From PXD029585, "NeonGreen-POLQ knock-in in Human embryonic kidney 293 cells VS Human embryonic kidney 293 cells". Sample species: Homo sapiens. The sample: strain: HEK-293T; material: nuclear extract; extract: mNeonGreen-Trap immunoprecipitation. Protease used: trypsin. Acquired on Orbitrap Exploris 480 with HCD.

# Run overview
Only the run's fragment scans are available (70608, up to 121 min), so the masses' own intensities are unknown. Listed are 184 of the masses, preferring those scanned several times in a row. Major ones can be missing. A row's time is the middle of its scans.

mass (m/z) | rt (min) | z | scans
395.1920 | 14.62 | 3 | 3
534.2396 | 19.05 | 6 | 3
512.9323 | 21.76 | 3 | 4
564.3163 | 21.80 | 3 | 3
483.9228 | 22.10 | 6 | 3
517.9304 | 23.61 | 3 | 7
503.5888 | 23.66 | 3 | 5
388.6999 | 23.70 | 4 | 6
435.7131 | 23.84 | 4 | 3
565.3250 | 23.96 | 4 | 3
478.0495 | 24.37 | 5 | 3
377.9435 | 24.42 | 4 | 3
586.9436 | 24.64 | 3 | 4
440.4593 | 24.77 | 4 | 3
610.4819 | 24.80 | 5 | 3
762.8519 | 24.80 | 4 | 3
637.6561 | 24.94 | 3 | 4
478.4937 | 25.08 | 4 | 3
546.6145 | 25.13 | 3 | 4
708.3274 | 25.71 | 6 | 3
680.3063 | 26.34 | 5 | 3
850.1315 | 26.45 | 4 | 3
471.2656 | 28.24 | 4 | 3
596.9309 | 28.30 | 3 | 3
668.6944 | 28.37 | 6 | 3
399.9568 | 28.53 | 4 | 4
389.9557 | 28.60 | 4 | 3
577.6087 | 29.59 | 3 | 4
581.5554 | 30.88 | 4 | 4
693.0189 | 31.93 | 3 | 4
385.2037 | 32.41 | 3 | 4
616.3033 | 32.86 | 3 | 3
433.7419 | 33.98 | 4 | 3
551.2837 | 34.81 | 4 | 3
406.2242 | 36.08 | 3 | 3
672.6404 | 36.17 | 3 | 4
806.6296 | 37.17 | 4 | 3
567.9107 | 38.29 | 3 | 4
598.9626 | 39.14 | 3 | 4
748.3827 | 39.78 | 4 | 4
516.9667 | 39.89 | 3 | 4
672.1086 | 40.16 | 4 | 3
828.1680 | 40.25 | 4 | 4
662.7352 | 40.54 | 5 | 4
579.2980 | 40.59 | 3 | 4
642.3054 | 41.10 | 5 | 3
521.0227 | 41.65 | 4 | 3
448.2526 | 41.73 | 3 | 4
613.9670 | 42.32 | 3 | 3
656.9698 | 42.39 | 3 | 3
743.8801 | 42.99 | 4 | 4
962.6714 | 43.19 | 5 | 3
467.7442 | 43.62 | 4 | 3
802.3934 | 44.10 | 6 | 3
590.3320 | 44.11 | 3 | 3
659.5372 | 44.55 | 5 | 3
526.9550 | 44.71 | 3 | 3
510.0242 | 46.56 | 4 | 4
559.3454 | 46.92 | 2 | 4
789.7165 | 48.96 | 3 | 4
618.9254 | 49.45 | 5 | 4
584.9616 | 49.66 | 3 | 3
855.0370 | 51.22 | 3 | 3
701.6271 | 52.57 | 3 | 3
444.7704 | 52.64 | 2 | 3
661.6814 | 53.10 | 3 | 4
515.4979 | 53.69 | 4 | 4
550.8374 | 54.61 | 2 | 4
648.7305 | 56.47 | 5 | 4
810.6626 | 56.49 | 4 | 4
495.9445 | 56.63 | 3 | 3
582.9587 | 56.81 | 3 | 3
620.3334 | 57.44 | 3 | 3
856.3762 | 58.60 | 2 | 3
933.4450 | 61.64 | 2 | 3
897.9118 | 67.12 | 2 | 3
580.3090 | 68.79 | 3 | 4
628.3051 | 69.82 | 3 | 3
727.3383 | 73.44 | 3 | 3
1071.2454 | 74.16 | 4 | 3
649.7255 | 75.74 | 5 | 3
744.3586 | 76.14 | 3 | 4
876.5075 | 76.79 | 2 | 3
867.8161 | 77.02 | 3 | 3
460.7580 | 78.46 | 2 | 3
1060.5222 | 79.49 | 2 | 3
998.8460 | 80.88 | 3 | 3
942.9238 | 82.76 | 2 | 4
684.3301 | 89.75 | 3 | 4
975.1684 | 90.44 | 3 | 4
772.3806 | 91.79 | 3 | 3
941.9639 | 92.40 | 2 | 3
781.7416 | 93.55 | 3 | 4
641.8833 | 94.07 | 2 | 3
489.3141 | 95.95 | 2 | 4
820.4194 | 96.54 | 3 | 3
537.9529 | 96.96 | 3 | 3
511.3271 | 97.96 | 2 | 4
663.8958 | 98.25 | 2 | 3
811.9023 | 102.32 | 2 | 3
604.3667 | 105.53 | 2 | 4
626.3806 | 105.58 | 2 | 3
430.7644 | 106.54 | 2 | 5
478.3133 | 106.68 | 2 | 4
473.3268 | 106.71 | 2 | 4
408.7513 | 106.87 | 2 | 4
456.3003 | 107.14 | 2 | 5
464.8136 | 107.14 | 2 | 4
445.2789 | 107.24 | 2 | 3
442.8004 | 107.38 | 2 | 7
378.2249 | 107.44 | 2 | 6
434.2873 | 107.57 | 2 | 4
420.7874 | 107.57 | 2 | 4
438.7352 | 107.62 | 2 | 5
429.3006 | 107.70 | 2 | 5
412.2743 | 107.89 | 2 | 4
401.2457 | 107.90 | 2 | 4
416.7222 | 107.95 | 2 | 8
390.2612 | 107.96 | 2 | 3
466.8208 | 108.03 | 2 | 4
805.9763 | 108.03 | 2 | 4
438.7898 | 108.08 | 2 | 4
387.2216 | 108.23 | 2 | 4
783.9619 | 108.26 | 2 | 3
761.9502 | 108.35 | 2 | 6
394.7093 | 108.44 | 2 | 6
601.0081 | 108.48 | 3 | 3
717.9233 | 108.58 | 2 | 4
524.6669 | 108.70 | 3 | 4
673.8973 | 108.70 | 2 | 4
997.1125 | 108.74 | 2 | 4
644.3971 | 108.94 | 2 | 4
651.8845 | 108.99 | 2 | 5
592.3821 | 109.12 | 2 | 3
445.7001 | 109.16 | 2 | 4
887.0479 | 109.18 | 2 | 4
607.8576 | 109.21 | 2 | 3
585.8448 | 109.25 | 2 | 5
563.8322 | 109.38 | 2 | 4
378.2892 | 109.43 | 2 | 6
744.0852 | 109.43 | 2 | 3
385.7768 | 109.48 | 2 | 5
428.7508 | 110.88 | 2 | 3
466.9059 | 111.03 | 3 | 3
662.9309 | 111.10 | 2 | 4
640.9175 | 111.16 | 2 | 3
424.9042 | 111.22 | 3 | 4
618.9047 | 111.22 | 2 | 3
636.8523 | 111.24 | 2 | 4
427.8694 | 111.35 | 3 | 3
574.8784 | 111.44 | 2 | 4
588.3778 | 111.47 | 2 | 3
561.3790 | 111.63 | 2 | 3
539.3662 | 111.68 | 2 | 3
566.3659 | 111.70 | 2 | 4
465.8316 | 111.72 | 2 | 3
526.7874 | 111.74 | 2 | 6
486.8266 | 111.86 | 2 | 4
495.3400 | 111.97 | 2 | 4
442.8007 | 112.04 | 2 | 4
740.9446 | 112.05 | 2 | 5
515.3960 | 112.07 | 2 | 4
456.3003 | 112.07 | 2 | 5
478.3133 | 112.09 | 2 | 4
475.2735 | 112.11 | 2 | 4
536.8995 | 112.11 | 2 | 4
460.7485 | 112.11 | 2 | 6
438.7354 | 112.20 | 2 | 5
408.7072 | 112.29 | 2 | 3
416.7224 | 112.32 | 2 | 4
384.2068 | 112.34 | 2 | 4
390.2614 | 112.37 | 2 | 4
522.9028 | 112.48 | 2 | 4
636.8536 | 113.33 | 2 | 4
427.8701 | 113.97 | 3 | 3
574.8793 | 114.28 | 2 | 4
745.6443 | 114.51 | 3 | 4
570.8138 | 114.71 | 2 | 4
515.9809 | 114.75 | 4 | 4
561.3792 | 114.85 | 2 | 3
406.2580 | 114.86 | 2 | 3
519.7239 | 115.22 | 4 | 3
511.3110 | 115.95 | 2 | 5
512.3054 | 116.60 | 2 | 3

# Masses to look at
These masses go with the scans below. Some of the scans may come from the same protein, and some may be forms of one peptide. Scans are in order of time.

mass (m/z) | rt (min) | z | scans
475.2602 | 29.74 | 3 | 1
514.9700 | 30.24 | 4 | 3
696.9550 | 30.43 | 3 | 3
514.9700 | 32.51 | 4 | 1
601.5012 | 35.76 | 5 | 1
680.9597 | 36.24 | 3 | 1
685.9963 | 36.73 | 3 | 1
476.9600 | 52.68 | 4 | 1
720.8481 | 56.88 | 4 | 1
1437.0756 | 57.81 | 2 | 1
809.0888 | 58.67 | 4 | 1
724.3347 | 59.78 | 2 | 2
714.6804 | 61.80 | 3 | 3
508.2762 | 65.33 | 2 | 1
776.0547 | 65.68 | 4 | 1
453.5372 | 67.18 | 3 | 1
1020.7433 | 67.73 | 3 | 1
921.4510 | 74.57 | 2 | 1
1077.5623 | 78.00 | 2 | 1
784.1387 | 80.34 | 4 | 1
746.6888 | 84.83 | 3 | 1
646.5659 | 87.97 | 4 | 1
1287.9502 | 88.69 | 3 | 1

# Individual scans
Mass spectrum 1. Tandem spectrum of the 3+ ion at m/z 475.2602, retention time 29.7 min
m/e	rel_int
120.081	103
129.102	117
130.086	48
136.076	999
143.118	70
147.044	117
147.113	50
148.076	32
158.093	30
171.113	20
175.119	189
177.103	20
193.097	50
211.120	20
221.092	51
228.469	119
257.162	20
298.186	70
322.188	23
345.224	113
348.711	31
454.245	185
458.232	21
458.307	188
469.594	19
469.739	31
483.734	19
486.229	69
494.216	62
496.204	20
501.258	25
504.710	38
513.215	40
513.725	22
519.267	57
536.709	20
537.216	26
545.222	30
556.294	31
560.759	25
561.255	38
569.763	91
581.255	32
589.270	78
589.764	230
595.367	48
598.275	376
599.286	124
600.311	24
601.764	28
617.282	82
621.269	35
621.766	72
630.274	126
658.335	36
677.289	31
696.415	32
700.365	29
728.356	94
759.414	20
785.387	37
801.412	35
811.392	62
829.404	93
Ions assigned:
- y1, 175.119
- y3, 345.224
- y4, 458.307
- y5, 595.367
- y5²⁺, 298.186
- y6, 696.415
- y6²⁺, 348.711
- b4, 486.229
- b6, 728.356
- b7, 829.404
- b8²⁺, 483.734
- y1-NH3, 158.093
- y2-NH3, 257.162
- b2-NH3, 211.120
- b7-H2O, 811.392
- a4, 458.232
- a6, 700.365
- a7, 801.412
- internal-HIA, 322.188
First choice: AREEIETHIAVR
Est. probability: 99%
Also possible: nothing close
From: RNA-binding protein MEX3A (MEX3A, A1L020)

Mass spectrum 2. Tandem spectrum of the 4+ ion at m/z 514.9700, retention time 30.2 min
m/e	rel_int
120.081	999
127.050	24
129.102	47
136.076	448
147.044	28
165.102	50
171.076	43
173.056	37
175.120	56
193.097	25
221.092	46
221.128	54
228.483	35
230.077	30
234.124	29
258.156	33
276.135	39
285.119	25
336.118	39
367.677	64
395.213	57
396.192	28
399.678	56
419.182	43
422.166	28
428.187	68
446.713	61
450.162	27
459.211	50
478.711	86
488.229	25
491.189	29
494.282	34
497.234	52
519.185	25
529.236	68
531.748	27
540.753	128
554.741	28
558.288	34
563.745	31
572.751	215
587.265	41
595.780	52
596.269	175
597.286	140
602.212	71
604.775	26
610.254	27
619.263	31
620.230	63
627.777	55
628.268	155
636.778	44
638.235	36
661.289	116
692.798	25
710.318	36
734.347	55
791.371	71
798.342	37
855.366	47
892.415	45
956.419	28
Ions assigned:
- y1, 175.120
- y3, 459.211
- y4, 558.288
- y5, 661.289
- y6, 798.342
- y6²⁺, 399.678
- y7, 855.366
- y7²⁺, 428.187
- y8, 956.419
- y8²⁺, 478.711
- y9²⁺, 529.236
- y10²⁺, 572.751
- y11²⁺, 636.778
- y12²⁺, 710.318
- b2, 221.092
- b3, 336.118
- b5, 450.162
- b7, 638.235
- y2-CH4SO, 258.156
- y3-CH4SO, 395.213
- y4-CH4SO, 494.282
- y6-CH4SO, 734.347
- y6-CH4SO²⁺, 367.677
- y7-CH4SO, 791.371
- y7-CH4SO²⁺, 396.192
- y8-CH4SO, 892.415
- y8-CH4SO²⁺, 446.713
- y9-CH4SO²⁺, 497.234
- y10-CH4SO²⁺, 540.753
- y10-H2O²⁺, 563.745
- y11-H2O²⁺, 627.777
- y11-NH3²⁺, 628.268
- b6-H2O, 519.185
- b7-H2O, 620.230
- a2, 193.097
- a5, 422.166
- internal-GD, 173.056
- internal-GDG, 230.077
- internal-FQ, 276.135
- Imm-F, 120.081
- Imm-Y, 136.076
First choice: YGDGGSTFQSTTGHCVHM[+15.9949]R
Est. probability: 99%
Also possible: nothing close
From: Heterogeneous nuclear ribonucleoprotein H (HNRNPH1, P31943)

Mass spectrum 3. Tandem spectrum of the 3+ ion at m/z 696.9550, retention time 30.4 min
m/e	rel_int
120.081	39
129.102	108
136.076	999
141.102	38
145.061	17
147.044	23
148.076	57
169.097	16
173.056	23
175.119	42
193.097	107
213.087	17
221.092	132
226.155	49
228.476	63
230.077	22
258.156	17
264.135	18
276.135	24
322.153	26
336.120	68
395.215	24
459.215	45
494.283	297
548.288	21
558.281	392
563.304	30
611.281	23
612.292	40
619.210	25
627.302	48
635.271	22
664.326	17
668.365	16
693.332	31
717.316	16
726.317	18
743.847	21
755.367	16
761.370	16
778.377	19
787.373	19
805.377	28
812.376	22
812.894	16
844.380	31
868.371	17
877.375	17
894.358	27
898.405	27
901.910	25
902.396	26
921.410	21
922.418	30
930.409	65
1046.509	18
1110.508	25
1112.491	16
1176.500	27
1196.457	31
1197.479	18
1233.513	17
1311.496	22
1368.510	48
Ions assigned:
- y1, 175.119
- y2, 322.153
- y3, 459.215
- y4, 558.281
- y10, 1176.500
- y12²⁺, 726.317
- y16²⁺, 877.375
- b2, 221.092
- b3, 336.120
- y2-CH4SO, 258.156
- y3-CH4SO, 395.215
- y4-CH4SO, 494.283
- y10-CH4SO, 1112.491
- y16-H2O²⁺, 868.371
- a2, 193.097
- internal-GS, 145.061
- internal-GD, 173.056
- internal-GDG, 230.077
- internal-FQ, 276.135
- Imm-F, 120.081
- Imm-Y, 136.076
First choice: YGDGGSTFQSTTGHC[+31.9898]VHM[+15.9949]R
Est. probability: 35%
Also possible: another sequence or form (65%)
From: Heterogeneous nuclear ribonucleoprotein H (HNRNPH1, P31943), if the peptide is right

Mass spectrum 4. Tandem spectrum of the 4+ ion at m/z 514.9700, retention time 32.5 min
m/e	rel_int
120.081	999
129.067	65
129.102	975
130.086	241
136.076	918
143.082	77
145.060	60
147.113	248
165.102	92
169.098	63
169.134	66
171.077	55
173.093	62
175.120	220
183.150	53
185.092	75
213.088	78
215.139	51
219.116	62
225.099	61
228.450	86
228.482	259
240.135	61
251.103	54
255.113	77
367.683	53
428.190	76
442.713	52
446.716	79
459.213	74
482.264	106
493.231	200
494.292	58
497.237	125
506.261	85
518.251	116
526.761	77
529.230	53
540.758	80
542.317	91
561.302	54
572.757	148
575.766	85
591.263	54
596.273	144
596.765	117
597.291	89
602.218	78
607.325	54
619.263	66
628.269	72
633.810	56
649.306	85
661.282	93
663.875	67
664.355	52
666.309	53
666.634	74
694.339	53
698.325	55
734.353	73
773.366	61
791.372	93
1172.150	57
Same precursor as scan 2, but 2 min later. Shared peaks include that scan's y1, y3, y5, y7²⁺, y9²⁺ and y10²⁺.
Ions assigned:
- y1, 175.120
- y3, 459.213
- y5, 661.282
- y7²⁺, 428.190
- y9²⁺, 529.230
- y10²⁺, 572.757
- y5-CH4SO, 597.291
- y6-CH4SO, 734.353
- y7-CH4SO, 791.372
- y9-CH4SO²⁺, 497.237
- y11-NH3²⁺, 628.269
- Imm-F, 120.081
- Imm-Y, 136.076
First choice: YGDGGSTFQSTTGHCVHM[+15.9949]R
Est. probability: 90%
Also possible: nothing close
From: Heterogeneous nuclear ribonucleoprotein H (HNRNPH1, P31943)

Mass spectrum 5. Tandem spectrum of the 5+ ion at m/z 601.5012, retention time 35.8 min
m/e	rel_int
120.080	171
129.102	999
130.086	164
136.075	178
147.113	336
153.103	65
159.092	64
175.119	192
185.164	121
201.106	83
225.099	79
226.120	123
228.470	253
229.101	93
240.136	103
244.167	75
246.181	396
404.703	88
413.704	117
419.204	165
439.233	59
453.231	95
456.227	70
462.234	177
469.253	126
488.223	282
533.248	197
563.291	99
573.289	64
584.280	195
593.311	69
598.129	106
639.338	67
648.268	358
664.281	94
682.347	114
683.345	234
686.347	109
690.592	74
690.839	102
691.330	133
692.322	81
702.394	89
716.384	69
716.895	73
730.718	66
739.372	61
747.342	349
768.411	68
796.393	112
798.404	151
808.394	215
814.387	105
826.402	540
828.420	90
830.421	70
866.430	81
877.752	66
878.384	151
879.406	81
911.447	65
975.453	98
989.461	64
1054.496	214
Ions assigned:
- y1, 147.113
- y2, 246.181
- y6, 686.347
- y9, 989.461
- b12²⁺, 716.384
- b17³⁺, 639.338
- y1-H2O, 129.102
- y1-NH3, 130.086
- b2-NH3, 240.136
- b2-H2O²⁺, 120.080
First choice: KQIDNRLPELSHPQSDGVDSTSHTDVK
Est. probability: 60%
Also possible: another sequence or form (40%)
From: Histone-lysine N-methyltransferase SETD2 (SETD2, Q9BYW2), if the peptide is right
Likely also present: IERPGEGSPMVDNPM[+15.9949]R [z=3] - y1 175.119, y3 419.204, y4 533.248, b7 739.372, y6 747.342, b8 826.402, y7 878.384, b10 1054.496

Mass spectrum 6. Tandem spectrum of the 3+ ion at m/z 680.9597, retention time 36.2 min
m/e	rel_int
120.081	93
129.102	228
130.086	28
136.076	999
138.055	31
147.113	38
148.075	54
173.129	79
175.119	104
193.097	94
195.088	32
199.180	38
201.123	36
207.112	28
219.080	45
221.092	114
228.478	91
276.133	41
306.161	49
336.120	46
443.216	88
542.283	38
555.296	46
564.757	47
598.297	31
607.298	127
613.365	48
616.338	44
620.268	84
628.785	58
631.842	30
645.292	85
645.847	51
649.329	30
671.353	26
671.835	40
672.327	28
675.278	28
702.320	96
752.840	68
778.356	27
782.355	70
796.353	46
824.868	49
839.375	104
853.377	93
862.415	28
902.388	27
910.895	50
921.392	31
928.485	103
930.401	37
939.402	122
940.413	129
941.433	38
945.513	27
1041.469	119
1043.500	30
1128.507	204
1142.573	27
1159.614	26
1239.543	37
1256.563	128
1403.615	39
Relative to scan 2, the neutral mass is about 15.99 Da lighter. The peaks in common include that scan's b2, b3 and y1. Shifted by that mass: scan 2's y3 to 443.216, y4 to 542.283, y5 to 645.292, y6 to 782.355, y7 to 839.375.
Ions assigned:
- y1, 175.119
- y2, 306.161
- y3, 443.216
- y4, 542.283
- y5, 645.292
- y6, 782.355
- y7, 839.375
- y8, 940.413
- y9, 1041.469
- y10, 1128.507
- y10²⁺, 564.757
- y11, 1256.563
- y11²⁺, 628.785
- y12, 1403.615
- y12²⁺, 702.320
- y13²⁺, 752.840
- y14²⁺, 796.353
- y15²⁺, 824.868
- y16²⁺, 853.377
- y17²⁺, 910.895
- y18²⁺, 939.402
- b2, 221.092
- b3, 336.120
- y11-NH3, 1239.543
- y11-NH3²⁺, 620.268
- y17-NH3²⁺, 902.388
- y18-H2O²⁺, 930.401
- a2, 193.097
- precursor-NH3³⁺, 675.278
- internal-GH, 195.088
- internal-FQ, 276.133
- Imm-F, 120.081
- Imm-Y, 136.076
First choice: YGDGGSTFQSTTGHCVHMR
Est. probability: 99%
Also possible: nothing close
From: Heterogeneous nuclear ribonucleoprotein H (HNRNPH1, P31943)

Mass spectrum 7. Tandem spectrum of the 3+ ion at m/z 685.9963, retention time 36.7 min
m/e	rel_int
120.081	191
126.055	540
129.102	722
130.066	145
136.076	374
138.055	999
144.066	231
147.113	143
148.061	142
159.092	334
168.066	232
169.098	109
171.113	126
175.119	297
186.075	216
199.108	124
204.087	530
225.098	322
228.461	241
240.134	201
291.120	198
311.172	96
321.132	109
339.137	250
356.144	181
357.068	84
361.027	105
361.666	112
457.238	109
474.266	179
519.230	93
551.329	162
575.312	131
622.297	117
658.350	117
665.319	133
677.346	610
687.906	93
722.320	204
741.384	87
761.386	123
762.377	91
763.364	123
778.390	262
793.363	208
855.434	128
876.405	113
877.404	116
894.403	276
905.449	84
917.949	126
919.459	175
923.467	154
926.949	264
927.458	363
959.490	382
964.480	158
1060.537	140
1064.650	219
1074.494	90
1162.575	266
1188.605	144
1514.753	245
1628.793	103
Ions assigned:
- y1, 175.119
- y4, 474.266
- y5, 575.312
- y6, 761.386
- y8, 959.490
- y9, 1060.537
- y11, 1188.605
- y14, 1514.753
- y15, 1628.793
- b2, 225.098
- b3, 339.137
- b7, 722.320
- b7²⁺, 361.666
- b8, 793.363
- b9, 894.403
- y4-NH3, 457.238
- b3-H2O, 321.132
- b5-H2O, 519.230
- b9-H2O, 876.405
- b11-H2O, 1074.494
- HexNAc fragment, 138.055
- HexNAc fragment, 144.066
- HexNAc-2H2O, 168.066
- HexNAc-H2O, 186.075
- HexNAc, 204.087
- Y0²⁺, 926.949
- internal-PT-CO, 171.113
- internal-PT, 199.108
- Imm-W, 159.092
- b9-H2O M+1, 877.404
- Y0²⁺ M+1, 927.458
First choice: HSNPTQGATPTWTPTTR with O-linked sugar of composition HexNAc1 (+203.079 Da); the site is not settled
Est. probability: 90%
Also possible: nothing close
From: Aryl hydrocarbon receptor nuclear translocator (ARNT, P27540)

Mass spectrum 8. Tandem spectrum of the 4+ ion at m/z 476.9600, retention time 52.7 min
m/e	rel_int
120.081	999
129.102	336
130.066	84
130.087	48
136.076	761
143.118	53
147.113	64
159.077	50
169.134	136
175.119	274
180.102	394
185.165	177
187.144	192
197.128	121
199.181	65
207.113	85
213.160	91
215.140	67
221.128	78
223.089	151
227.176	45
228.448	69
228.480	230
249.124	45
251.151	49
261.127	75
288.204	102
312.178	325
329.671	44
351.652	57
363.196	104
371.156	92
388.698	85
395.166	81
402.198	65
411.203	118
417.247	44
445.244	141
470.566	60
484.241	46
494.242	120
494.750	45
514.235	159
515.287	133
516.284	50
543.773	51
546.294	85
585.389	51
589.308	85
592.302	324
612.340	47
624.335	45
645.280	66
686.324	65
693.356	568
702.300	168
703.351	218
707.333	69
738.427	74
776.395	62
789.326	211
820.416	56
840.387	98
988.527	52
Ions assigned:
- y1, 175.119
- y2, 312.178
- y4, 514.235
- y5, 645.280
- y6, 702.300
- y6²⁺, 351.652
- y7, 789.326
- y7²⁺, 395.166
- b5, 589.308
- b6, 703.351
- b6-NH3, 686.324
- Imm-F, 120.081
- Imm-Y, 136.076
First choice: FGRDLNYCFSGMSDHR
Est. probability: 99%
Also possible: nothing close
From: Heterogeneous nuclear ribonucleoprotein H (HNRNPH1, P31943) (or a close relative)

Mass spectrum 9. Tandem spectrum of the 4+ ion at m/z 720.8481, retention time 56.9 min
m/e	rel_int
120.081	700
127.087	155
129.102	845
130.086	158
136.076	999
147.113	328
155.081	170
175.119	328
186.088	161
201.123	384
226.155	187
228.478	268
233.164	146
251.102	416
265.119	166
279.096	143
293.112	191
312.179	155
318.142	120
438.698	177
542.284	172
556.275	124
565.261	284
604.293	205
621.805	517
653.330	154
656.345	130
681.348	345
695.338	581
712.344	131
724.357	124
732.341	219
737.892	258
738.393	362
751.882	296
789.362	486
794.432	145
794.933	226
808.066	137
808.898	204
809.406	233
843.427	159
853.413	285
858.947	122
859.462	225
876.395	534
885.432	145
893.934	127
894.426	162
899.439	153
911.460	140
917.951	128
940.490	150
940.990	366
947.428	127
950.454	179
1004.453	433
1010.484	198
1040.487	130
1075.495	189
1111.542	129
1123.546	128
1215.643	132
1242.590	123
Ions assigned:
- y1, 175.119
- y2, 312.179
- y4, 604.293
- y6, 732.341
- y7, 789.362
- y8, 876.395
- y8²⁺, 438.698
- y9, 947.428
- y10, 1004.453
- y11, 1075.495
- b2, 186.088
- b9²⁺, 565.261
- b10, 1242.590
- b10²⁺, 621.805
- b11²⁺, 695.338
- b12²⁺, 751.882
- b13²⁺, 808.898
- b14-H2O²⁺, 843.427
- b15-H2O²⁺, 893.934
- b15-NH3²⁺, 894.426
- internal-YE-CO, 265.119
- internal-YE, 293.112
- Imm-F, 120.081
- Imm-Y, 136.076
- b13²⁺ M+1, 809.406
First choice: ANMQHRYVELFLNSTAGASGGAYEHR at M+1
Est. probability: 99%
Also possible: nothing close
From: Heterogeneous nuclear ribonucleoprotein H (HNRNPH1, P31943)

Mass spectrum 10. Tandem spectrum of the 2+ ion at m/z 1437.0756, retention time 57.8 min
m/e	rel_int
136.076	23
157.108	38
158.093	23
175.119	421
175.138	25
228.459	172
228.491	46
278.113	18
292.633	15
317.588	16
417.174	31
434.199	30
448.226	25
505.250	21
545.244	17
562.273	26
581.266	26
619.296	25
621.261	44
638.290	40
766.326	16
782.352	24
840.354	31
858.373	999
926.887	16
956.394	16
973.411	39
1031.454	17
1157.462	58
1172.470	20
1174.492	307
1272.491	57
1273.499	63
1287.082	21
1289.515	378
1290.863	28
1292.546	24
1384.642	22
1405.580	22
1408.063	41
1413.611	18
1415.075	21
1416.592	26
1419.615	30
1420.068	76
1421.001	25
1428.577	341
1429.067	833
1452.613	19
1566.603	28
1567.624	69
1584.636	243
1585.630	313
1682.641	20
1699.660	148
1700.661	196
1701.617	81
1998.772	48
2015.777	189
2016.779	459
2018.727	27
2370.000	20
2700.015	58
Ions assigned:
- y1, 175.119
- y4, 434.199
- y5, 581.266
- y6, 638.290
- y8, 858.373
- y9, 973.411
- y14, 1584.636
- y15, 1699.660
- b4, 448.226
- b5, 505.250
- b6, 562.273
- b7, 619.296
- b8, 782.352
- b12, 1174.492
- b13, 1289.515
- b19, 2015.777
- y1-H2O, 157.108
- y1-NH3, 158.093
- y4-NH3, 417.174
- y6-NH3, 621.261
- y8-H2O, 840.354
- y14-NH3, 1567.624
- y15-NH3, 1682.641
- y18-H2O, 2016.779
- y26-NH3, 2700.015
- b6-NH3, 545.244
- b12-NH3, 1157.462
- b13-NH3, 1272.491
- b19-NH3, 1998.772
- precursor-NH3²⁺, 1428.577
- internal-YN, 278.113
- Imm-Y, 136.076
- b13-NH3 M+1, 1273.499
- precursor-NH3²⁺ M+1, 1429.067
- y14 M+1, 1585.630
- y15 M+1, 1700.661
First choice: RGAYGGGYGGYDDYNGYNDGYGFGSDR
Est. probability: 99%
Also possible: nothing close
From: Heterogeneous nuclear ribonucleoprotein H (HNRNPH1, P31943)

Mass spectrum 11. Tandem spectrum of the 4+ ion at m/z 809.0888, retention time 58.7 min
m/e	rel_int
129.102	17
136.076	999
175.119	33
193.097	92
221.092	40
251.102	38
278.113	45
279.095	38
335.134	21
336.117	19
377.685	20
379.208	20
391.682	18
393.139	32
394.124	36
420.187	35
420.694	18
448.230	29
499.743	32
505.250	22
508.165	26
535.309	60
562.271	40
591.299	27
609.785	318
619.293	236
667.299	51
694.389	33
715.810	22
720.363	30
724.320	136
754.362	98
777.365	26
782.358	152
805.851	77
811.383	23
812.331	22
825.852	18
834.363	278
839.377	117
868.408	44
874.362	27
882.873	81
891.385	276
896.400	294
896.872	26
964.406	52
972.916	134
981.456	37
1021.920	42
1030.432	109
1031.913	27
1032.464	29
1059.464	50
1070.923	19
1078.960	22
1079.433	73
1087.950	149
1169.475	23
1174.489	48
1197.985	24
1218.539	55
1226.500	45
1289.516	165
Compared with scan 10, the neutral mass is about 360.19 Da heavier. Recurring here: that scan's b4, b5, b6, b7, b8, b12, b13 and y1.
Ions assigned:
- y1, 175.119
- y3, 379.208
- y4, 535.309
- y9²⁺, 499.743
- y11²⁺, 609.785
- y12²⁺, 667.299
- y13²⁺, 724.320
- y14²⁺, 805.851
- y15²⁺, 834.363
- y16²⁺, 891.385
- y17²⁺, 972.916
- y18²⁺, 1030.432
- y19²⁺, 1087.950
- y20²⁺, 1169.475
- y21²⁺, 1197.985
- y22²⁺, 1226.500
- b4, 448.230
- b5, 505.250
- b6, 562.271
- b7, 619.293
- b8, 782.358
- b8²⁺, 391.682
- b9, 839.377
- b10, 896.400
- b11, 1059.464
- b12, 1174.489
- b13, 1289.516
- b16²⁺, 812.331
- y7-NH3, 777.365
- y9-NH3, 981.456
- y13-NH3²⁺, 715.810
- y15-NH3²⁺, 825.852
- y16-NH3²⁺, 882.873
- y17-NH3²⁺, 964.406
- y18-NH3²⁺, 1021.920
- y19-NH3²⁺, 1079.433
- a7, 591.299
- a8, 754.362
- a9, 811.383
- a10, 868.408
- internal-YG-CO, 193.097
- internal-YG, 221.092
- internal-YD-CO, 251.102
- internal-YN, 278.113
- internal-YD, 279.095
- internal-YNG, 335.134
- internal-GYD, 336.117
- internal-DYN, 393.139
- internal-YDD, 394.124
- internal-DDYN, 508.165
- Imm-Y, 136.076
First choice: RGAYGGGYGGYDDYNGYNDGYGFGSDRFGR
Est. probability: 99%
Also possible: nothing close
From: Heterogeneous nuclear ribonucleoprotein H (HNRNPH1, P31943)

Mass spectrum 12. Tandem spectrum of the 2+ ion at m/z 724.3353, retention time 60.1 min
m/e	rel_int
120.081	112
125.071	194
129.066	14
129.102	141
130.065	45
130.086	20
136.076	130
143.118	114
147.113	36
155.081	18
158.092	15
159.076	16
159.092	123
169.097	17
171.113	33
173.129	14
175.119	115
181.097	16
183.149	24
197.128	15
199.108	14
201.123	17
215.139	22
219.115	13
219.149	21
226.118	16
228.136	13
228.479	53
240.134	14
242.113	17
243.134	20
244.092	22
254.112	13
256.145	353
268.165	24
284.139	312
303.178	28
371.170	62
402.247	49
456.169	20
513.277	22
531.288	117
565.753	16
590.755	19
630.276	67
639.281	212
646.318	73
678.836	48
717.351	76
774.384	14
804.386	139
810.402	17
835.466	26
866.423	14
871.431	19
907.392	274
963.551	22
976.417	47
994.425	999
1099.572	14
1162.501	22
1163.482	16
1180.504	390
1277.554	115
Ions assigned:
- y1, 175.119
- y2, 303.178
- y3, 402.247
- y4, 531.288
- y5, 646.318
- y6, 717.351
- y7, 804.386
- y8, 907.392
- y9, 994.425
- y10, 1180.504
- y10²⁺, 590.755
- y11, 1277.554
- y11²⁺, 639.281
- b2, 171.113
- b3, 268.165
- y1-NH3, 158.092
- y4-H2O, 513.277
- y9-H2O, 976.417
- y10-H2O, 1162.501
- y10-NH3, 1163.482
- y11-H2O²⁺, 630.276
- a2, 143.118
- internal-SA, 159.076
- internal-VQ, 228.136
- internal-PW-CO, 256.145
- internal-PW, 284.139
- internal-PWS, 371.170
- Imm-W, 159.092
First choice: GLPWSCSADEVQR
Est. probability: 99%
Also possible: nothing close
From: Heterogeneous nuclear ribonucleoprotein H (HNRNPH1, P31943)

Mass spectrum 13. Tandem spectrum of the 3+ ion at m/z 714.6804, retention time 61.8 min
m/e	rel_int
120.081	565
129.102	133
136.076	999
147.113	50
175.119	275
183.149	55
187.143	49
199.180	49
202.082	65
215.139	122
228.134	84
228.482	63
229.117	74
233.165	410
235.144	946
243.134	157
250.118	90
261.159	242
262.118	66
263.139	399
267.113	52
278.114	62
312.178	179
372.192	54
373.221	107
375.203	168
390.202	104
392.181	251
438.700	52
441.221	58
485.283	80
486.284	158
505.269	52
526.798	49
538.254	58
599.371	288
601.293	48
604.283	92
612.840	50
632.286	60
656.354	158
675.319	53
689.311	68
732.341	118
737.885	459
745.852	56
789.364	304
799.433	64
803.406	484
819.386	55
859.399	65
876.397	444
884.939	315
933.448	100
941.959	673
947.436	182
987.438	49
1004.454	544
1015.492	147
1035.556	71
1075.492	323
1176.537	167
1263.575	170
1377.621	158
Ions assigned:
- y1, 175.119
- y2, 312.178
- y3, 441.221
- y4, 604.283
- y5, 675.319
- y6, 732.341
- y7, 789.364
- y8, 876.397
- y8²⁺, 438.700
- y9, 947.436
- y10, 1004.454
- y11, 1075.492
- y11²⁺, 538.254
- y12, 1176.537
- y13, 1263.575
- y13²⁺, 632.286
- y14, 1377.621
- y14²⁺, 689.311
- y15²⁺, 745.852
- y16²⁺, 819.386
- b2, 263.139
- b3, 392.181
- b4, 505.269
- y10-NH3, 987.438
- a2, 235.144
- internal-NS, 202.082
- internal-EL-CO, 215.139
- internal-LN, 228.134
- internal-VE, 229.117
- internal-LF-CO, 233.165
- internal-EL, 243.134
- internal-LF, 261.159
- internal-ELF-H2O, 372.192
- internal-FLN, 375.203
- internal-ELF, 390.202
- Imm-F, 120.081
- Imm-Y, 136.076
First choice: YVELFLNSTAGASGGAYEHR
Est. probability: 99%
Also possible: nothing close
From: Heterogeneous nuclear ribonucleoprotein H (HNRNPH1, P31943)

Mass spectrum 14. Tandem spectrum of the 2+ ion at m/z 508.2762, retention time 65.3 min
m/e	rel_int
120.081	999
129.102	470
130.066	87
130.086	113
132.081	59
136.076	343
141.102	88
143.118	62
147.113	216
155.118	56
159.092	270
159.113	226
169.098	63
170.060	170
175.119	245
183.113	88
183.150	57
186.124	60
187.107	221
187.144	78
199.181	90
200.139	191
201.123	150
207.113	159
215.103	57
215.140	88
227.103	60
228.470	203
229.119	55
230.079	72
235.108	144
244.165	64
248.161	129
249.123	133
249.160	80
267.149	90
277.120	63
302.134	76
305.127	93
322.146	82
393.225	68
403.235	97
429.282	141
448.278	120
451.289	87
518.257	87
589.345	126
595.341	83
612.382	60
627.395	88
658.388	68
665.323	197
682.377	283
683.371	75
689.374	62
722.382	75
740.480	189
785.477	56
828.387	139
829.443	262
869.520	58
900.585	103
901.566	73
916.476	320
Ions assigned:
- y1, 147.113
- y2, 248.161
- y4, 448.278
- y5, 595.341
- y6, 682.377
- y7, 829.443
- y8, 916.476
- b2, 187.107
- y1-H2O, 129.102
- y1-NH3, 130.086
- b2-H2O, 169.098
- a2, 159.113
- Imm-F, 120.081
First choice: VSFSFSLTK
Est. probability: 99%
Also possible: nothing close
From: Histone-lysine N-methyltransferase SETD2 (SETD2, Q9BYW2)

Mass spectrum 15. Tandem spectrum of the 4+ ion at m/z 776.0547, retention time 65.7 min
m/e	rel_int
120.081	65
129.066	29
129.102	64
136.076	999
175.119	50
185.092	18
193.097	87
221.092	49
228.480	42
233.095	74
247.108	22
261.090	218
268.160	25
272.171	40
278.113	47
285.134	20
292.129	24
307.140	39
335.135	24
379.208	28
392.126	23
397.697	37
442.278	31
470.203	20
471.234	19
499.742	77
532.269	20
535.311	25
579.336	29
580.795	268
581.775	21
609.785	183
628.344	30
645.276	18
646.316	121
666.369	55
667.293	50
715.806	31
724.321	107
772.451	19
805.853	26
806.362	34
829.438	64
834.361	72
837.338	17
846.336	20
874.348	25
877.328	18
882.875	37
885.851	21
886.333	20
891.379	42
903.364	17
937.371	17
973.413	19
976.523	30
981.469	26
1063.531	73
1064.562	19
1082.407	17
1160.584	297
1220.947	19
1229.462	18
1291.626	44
Relative to scan 11, this peptide measures about 132.14 Da lighter. Recurring here: that scan's y4, y9²⁺, y11²⁺, y12²⁺, y13²⁺, y14²⁺, y15²⁺ and y16²⁺.
Ions assigned:
- y1, 175.119
- y3, 379.208
- y4, 535.311
- y4²⁺, 268.160
- y7²⁺, 397.697
- y8²⁺, 471.234
- y9²⁺, 499.742
- y11²⁺, 609.785
- y12²⁺, 667.293
- y13²⁺, 724.321
- y14²⁺, 805.853
- y15²⁺, 834.361
- y16²⁺, 891.379
- y26³⁺, 937.371
- b2, 129.066
- b3, 292.129
- b10, 903.364
- y13-NH3²⁺, 715.806
- y16-NH3²⁺, 882.875
- y22-H2O²⁺, 1229.462
- internal-YG-CO, 193.097
- internal-YG, 221.092
- internal-YN, 278.113
- internal-YNG, 335.135
- Imm-F, 120.081
- Imm-Y, 136.076
- y14²⁺ M+1, 806.362
First choice: GAYGGGYGGYDDYNGYNDGYGFGSDRFGR and an aluminium ion in place of three protons (+23.958 Da), position not fixed by the fragments
Est. probability: 90%
Also possible: nothing close
From: Heterogeneous nuclear ribonucleoprotein H (HNRNPH1, P31943)

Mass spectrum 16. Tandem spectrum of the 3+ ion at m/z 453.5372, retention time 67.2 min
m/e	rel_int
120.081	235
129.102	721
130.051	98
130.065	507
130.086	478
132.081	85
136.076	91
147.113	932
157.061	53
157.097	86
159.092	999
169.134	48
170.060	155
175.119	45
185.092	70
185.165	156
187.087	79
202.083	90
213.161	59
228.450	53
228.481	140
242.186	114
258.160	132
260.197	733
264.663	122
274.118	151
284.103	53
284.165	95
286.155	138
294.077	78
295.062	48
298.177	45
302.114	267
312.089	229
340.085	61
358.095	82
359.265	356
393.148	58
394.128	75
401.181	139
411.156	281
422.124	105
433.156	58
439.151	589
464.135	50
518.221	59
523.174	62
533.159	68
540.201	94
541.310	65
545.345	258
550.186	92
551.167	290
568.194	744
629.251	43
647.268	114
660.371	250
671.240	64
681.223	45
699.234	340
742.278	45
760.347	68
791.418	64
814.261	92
Ions assigned: no ion series assigned
First choice: unassigned

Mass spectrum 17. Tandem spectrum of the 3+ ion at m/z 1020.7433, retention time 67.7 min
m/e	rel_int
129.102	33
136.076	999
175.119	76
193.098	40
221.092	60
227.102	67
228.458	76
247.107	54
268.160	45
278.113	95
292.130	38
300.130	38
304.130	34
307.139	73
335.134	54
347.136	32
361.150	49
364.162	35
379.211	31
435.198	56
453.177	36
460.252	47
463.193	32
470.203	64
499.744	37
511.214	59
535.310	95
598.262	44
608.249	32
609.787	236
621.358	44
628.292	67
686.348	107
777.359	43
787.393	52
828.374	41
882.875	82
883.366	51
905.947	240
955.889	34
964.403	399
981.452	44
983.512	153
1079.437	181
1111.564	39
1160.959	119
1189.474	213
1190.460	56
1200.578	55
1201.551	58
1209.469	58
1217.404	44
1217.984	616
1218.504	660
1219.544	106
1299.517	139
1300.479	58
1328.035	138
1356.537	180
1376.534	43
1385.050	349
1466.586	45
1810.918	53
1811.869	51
Ions assigned:
- y1, 175.119
- y3, 379.211
- y4, 535.310
- y4²⁺, 268.160
- y9²⁺, 499.744
- y11²⁺, 609.787
- y16²⁺, 882.875
- y17²⁺, 964.403
- y19²⁺, 1079.437
- y20²⁺, 1160.959
- y21²⁺, 1189.474
- y22²⁺, 1217.984
- y23²⁺, 1299.517
- y24²⁺, 1328.035
- y25²⁺, 1356.537
- y26²⁺, 1385.050
- y27²⁺, 1466.586
- b3, 292.130
- b6, 463.193
- y7-NH3, 777.359
- y9-NH3, 981.452
- y11-NH3, 1201.551
- y17-NH3²⁺, 955.889
- y22-NH3²⁺, 1209.469
- y26-NH3²⁺, 1376.534
- b7-H2O, 608.249
- a6, 435.198
- internal-YG-CO, 193.098
- internal-YG, 221.092
- internal-YN, 278.113
- internal-YNG, 335.134
- Imm-Y, 136.076
First choice: GAYGGGYGGYDDYNGYN[-17.0265]DGYGFGSDRFGR
Est. probability: 35%
Also possible: GAYGGGYGGYDDYN[-17.0265]GYNDGYGFGSDRFGR (35%); another sequence or form (30%)
The site of the modification is ambiguous.
From: Heterogeneous nuclear ribonucleoprotein H (HNRNPH1, P31943), if the peptide is right

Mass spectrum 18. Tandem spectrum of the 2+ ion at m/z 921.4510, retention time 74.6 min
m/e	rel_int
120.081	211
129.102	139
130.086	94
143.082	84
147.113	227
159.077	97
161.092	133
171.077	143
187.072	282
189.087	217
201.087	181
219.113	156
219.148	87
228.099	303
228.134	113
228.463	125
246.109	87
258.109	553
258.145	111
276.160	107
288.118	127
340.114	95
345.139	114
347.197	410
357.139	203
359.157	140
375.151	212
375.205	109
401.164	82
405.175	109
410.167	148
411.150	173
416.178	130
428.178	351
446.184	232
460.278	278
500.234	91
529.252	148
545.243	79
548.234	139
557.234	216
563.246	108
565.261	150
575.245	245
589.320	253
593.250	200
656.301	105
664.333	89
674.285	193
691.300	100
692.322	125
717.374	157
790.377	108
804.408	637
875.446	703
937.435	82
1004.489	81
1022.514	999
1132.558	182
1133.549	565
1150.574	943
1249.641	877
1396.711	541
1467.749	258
Ions assigned:
- y1, 147.113
- y3, 347.197
- y4, 460.278
- y5, 589.320
- y6, 717.374
- y7, 804.408
- y8, 875.446
- y9, 1022.514
- y10, 1150.574
- y11, 1249.641
- y12, 1396.711
- y13, 1467.749
- b2, 189.087
- b3, 246.109
- b4, 375.151
- b5, 446.184
- b6, 593.250
- b7, 692.322
- y1-H2O, 129.102
- y1-NH3, 130.086
- y2-H2O, 258.145
- y10-H2O, 1132.558
- y10-NH3, 1133.549
- y14-NH3²⁺, 790.377
- b2-H2O, 171.077
- b3-H2O, 228.099
- b4-H2O, 357.139
- b5-H2O, 428.178
- b6-H2O, 575.245
- a2, 161.092
- a6, 565.261
- a7, 664.333
- internal-TG, 159.077
- internal-GE, 187.072
- internal-EA, 201.087
- internal-AF, 219.113
- internal-VQ, 228.134
- internal-QE, 258.109
- internal-TGE, 288.118
- internal-SQE, 345.139
- internal-TGEA, 359.157
- internal-FVQ, 375.205
- internal-GEAF, 405.175
- internal-ASQE, 416.178
- Imm-F, 120.081
First choice: STGEAFVQFASQEIAEK
Est. probability: 99%
Also possible: nothing close
From: Heterogeneous nuclear ribonucleoprotein H (HNRNPH1, P31943) (or a close relative)

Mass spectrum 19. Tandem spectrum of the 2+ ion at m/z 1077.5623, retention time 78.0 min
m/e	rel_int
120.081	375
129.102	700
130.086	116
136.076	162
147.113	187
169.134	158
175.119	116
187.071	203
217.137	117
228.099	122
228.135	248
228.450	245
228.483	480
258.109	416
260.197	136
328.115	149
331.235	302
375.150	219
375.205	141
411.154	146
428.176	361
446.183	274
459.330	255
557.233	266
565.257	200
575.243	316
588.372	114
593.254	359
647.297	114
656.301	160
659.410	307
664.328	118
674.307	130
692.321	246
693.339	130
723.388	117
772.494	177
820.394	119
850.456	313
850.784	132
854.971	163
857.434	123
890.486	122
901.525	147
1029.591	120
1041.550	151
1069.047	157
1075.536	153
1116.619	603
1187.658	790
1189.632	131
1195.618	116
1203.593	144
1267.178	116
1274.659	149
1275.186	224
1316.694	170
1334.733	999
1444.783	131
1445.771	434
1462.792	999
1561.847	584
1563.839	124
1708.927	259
Relative to scan 18, the neutral mass is about 312.22 Da heavier. Recurring here: scan 18's b4, b5, b6, b7 and y1. Shifted by that mass: that scan's y3 to 659.410 (y6 here), y4 to 772.494 (y7 here), y5 to 901.525 (y8 here), y6 to 1029.591 (y9 here), y7 to 1116.619 (y10 here).
Ions assigned:
- y1, 147.113
- y2, 260.197
- y3, 331.235
- y4, 459.330
- y5, 588.372
- y6, 659.410
- y7, 772.494
- y8, 901.525
- y9, 1029.591
- y10, 1116.619
- y11, 1187.658
- y12, 1334.733
- y13, 1462.792
- y14, 1561.847
- y15, 1708.927
- y15²⁺, 854.971
- y16²⁺, 890.486
- b4, 375.150
- b5, 446.183
- b6, 593.254
- b7, 692.321
- b8, 820.394
- y1-H2O, 129.102
- y1-NH3, 130.086
- y13-H2O, 1444.783
- y13-NH3, 1445.771
- y13-NH3²⁺, 723.388
- b3-H2O, 228.099
- b5-H2O, 428.176
- b6-H2O, 575.243
- b7-H2O, 674.307
- a7, 664.328
- precursor-NH3²⁺, 1069.047
- internal-GE, 187.071
- internal-VQ, 228.135
- internal-QE, 258.109
- internal-FVQ, 375.205
- Imm-F, 120.081
First choice: STGEAFVQFASQEIAEKALK
Est. probability: 99%
Also possible: nothing close
From: Heterogeneous nuclear ribonucleoprotein H (HNRNPH1, P31943) (or a close relative)

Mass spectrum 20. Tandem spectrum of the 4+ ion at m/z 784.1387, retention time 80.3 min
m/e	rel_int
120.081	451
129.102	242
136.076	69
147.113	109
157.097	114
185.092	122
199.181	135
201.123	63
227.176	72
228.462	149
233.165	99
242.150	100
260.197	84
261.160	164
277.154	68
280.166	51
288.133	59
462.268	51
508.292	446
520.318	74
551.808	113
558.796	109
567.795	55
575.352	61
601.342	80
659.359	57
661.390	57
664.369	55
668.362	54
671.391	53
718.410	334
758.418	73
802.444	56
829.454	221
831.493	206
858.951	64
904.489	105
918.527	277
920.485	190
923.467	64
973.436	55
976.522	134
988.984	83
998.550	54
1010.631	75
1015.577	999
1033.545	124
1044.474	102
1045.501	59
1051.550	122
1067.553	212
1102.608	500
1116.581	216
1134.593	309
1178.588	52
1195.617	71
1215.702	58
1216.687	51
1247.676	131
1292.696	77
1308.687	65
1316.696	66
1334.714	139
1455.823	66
Ions assigned:
- y4, 462.268
- y5, 575.352
- y16²⁺, 858.951
- y17²⁺, 923.467
- y18²⁺, 988.984
- b9, 973.436
- b10, 1044.474
- y12-H2O²⁺, 671.391
First choice: KDSVDGELEALMENGEGLSDKNQVLSLSR
Est. probability: 90%
Also possible: nothing close
From: Histone-lysine N-methyltransferase SETD2 (SETD2, Q9BYW2)
Likely also present: KPAFNLSAFGTLSPSLGNSSILK [z=3] - y1 147.113, y2 260.197, y6 661.390, y7 718.410, b7 758.418, b8 829.454, y8 831.493, y9 918.527, b9 976.522, y10 1015.577, b10 1033.545, y11 1102.608, b11 1134.593, b12 1247.676, b13 1334.714

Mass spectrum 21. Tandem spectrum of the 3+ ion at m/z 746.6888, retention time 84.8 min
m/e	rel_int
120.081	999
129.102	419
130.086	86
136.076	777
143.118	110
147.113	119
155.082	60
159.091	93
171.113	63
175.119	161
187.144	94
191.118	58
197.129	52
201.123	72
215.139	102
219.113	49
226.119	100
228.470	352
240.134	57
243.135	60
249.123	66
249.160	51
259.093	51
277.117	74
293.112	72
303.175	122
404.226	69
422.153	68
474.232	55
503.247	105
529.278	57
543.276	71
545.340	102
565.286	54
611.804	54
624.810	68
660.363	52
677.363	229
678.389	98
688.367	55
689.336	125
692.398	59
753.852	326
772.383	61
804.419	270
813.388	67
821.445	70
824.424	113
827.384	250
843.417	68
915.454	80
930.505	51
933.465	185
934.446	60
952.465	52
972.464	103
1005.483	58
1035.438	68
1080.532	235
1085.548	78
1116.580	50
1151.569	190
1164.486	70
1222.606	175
Ions assigned:
- y1, 147.113
- y7, 677.363
- y8, 824.424
- b2, 171.113
- y1-H2O, 129.102
- y1-NH3, 130.086
- a2, 143.118
- internal-PGYGV, 474.232
- Imm-F, 120.081
- Imm-Y, 136.076
First choice: LGEQGGDFGYGGYLFPGYGVGK
Est. probability: 60%
Also possible: another sequence or form (40%)
From: RNA-binding protein MEX3A (MEX3A, A1L020), if the peptide is right

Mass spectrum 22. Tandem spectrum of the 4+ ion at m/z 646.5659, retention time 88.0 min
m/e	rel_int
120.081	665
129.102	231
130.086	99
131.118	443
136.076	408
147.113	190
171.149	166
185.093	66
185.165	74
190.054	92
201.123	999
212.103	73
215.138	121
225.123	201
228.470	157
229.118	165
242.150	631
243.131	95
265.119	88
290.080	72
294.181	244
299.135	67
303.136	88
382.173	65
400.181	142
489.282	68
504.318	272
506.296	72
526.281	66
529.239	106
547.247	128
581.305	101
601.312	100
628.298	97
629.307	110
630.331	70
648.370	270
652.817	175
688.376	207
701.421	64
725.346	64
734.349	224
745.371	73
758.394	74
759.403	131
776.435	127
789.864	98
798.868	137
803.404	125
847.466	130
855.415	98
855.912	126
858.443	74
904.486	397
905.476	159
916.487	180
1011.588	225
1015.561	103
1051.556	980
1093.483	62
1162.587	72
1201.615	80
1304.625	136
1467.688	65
Ions assigned:
- y1, 147.113
- y2, 294.181
- y5, 688.376
- y6, 803.404
- y7, 916.487
- y8, 1015.561
- y10, 1201.615
- y10²⁺, 601.312
- y11, 1304.625
- y11²⁺, 652.817
- y12, 1467.688
- y12²⁺, 734.349
- y13²⁺, 798.868
- y14²⁺, 855.415
- b2, 229.118
- b6, 628.298
- y1-H2O, 129.102
- y1-NH3, 130.086
- y12-H2O²⁺, 725.346
- y13-H2O²⁺, 789.864
- a2, 201.123
- internal-PS, 185.093
- internal-CGE, 290.080
- internal-PSN, 299.135
- internal-PSNT, 400.181
- internal-PSNTF, 547.247
- Imm-F, 120.081
- Imm-Y, 136.076
- y14²⁺ M+1, 855.912
First choice: DLPSNTFVLEYCGEVLDHKEFK
Est. probability: 99%
Also possible: nothing close
From: Histone-lysine N-methyltransferase SETD2 (SETD2, Q9BYW2)

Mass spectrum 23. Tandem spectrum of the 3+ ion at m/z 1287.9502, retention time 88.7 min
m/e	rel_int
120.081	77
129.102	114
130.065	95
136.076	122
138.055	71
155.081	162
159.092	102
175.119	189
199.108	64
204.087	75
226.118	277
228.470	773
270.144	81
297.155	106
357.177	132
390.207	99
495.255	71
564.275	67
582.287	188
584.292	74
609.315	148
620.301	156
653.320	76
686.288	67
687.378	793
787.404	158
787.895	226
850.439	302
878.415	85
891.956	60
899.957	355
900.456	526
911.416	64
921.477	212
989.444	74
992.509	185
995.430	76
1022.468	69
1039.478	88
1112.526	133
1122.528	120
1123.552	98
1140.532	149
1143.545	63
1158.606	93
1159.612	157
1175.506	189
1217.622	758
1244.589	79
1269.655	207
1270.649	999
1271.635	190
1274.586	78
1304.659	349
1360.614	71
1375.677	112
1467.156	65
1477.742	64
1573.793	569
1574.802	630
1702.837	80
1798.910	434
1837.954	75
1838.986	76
Ions assigned:
- y1, 175.119
- y3, 390.207
- y6, 687.378
- y7, 850.439
- y8, 921.477
- y9, 992.509
- y12, 1217.622
- y12²⁺, 609.315
- y13, 1304.659
- y14, 1375.677
- y16, 1573.793
- y16²⁺, 787.404
- y19, 1798.910
- y19²⁺, 899.957
- b6, 620.301
- b9, 911.416
- b10, 1039.478
- b11, 1140.532
- y24-H2O²⁺, 1143.545
- b10-NH3, 1022.468
- b11-H2O, 1122.528
- internal-PG, 155.081
- internal-TP, 199.108
- internal-PGA, 226.118
- internal-APT, 270.144
- internal-PGAA, 297.155
- internal-PTAS, 357.177
- internal-PGAPTA, 495.255
- Imm-F, 120.081
- Imm-Y, 136.076
- y19²⁺ M+1, 900.456
- y16 M+1, 1574.802
First choice: TSQFGVGSFQTPSSFSSMSLPGAPTASPGAAAYPSLTNR
Est. probability: 90%
Also possible: nothing close
From: Aryl hydrocarbon receptor nuclear translocator (ARNT, P27540)

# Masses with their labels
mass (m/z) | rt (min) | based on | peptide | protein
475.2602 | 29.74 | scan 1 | AREEIETHIAVR | MEX3A
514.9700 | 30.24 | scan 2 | YGDGGSTFQSTTGHCVHM[+15.9949]R | HNRNPH1
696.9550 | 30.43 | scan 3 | YGDGGSTFQSTTGHC[+31.9898]VHM[+15.9949]R (only a guess) | HNRNPH1, if the peptide is right
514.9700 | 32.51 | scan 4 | YGDGGSTFQSTTGHCVHM[+15.9949]R | HNRNPH1
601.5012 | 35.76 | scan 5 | KQIDNRLPELSHPQSDGVDSTSHTDVK (uncertain) | SETD2, if the peptide is right
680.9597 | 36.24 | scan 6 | YGDGGSTFQSTTGHCVHMR | HNRNPH1
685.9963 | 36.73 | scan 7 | HSNPTQGATPTWTPTTR + O-linked sugar of composition HexNAc1 (+203.079 Da) (site open) | ARNT
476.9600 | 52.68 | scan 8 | FGRDLNYCFSGMSDHR | HNRNPH1 (or a close relative)
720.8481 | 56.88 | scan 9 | ANMQHRYVELFLNSTAGASGGAYEHR at M+1 | HNRNPH1
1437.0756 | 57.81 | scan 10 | RGAYGGGYGGYDDYNGYNDGYGFGSDR | HNRNPH1
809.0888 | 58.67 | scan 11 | RGAYGGGYGGYDDYNGYNDGYGFGSDRFGR | HNRNPH1
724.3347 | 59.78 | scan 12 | GLPWSCSADEVQR | HNRNPH1
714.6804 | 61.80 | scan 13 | YVELFLNSTAGASGGAYEHR | HNRNPH1
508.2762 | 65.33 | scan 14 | VSFSFSLTK | SETD2
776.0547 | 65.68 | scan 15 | GAYGGGYGGYDDYNGYNDGYGFGSDRFGR, carrying an aluminium ion in place of three protons (+23.958 Da) at an undetermined site | HNRNPH1
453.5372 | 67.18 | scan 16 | unknown | -
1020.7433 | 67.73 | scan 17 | GAYGGGYGGYDDYNGYN[-17.0265]DGYGFGSDRFGR (only a guess) | HNRNPH1, if the peptide is right
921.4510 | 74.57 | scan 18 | STGEAFVQFASQEIAEK | HNRNPH1 (or a close relative)
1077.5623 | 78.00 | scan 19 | STGEAFVQFASQEIAEKALK | HNRNPH1 (or a close relative)
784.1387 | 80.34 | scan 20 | KDSVDGELEALMENGEGLSDKNQVLSLSR | SETD2
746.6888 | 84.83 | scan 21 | LGEQGGDFGYGGYLFPGYGVGK (uncertain) | MEX3A, if the peptide is right
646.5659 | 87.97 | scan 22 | DLPSNTFVLEYCGEVLDHKEFK | SETD2
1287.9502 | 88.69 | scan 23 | TSQFGVGSFQTPSSFSSMSLPGAPTASPGAAAYPSLTNR | ARNT

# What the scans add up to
- Scans 2, 4, 6, 8, 9, 10, 11, 12, 13, 15, 18 and 19: 10 peptides of Heterogeneous nuclear ribonucleoprotein H (HNRNPH1, P31943). These scans cover residues 17-29, 151-170, 233-294 and 350-375 of its 449 residues. 3 of the peptides could also come from a close relative. Scans 3 and 17 may belong here too.
- Scans 7 and 23: 2 peptides of Aryl hydrocarbon receptor nuclear translocator (ARNT, P27540). These scans cover residues 628-644 and 662-700 of its 789 residues.
- Scans 14, 20 and 22: 3 peptides of Histone-lysine N-methyltransferase SETD2 (SETD2, Q9BYW2). These scans cover residues 73-81, 1569-1590 and 1712-1740 of its 2564 residues. Scan 5 may belong here too.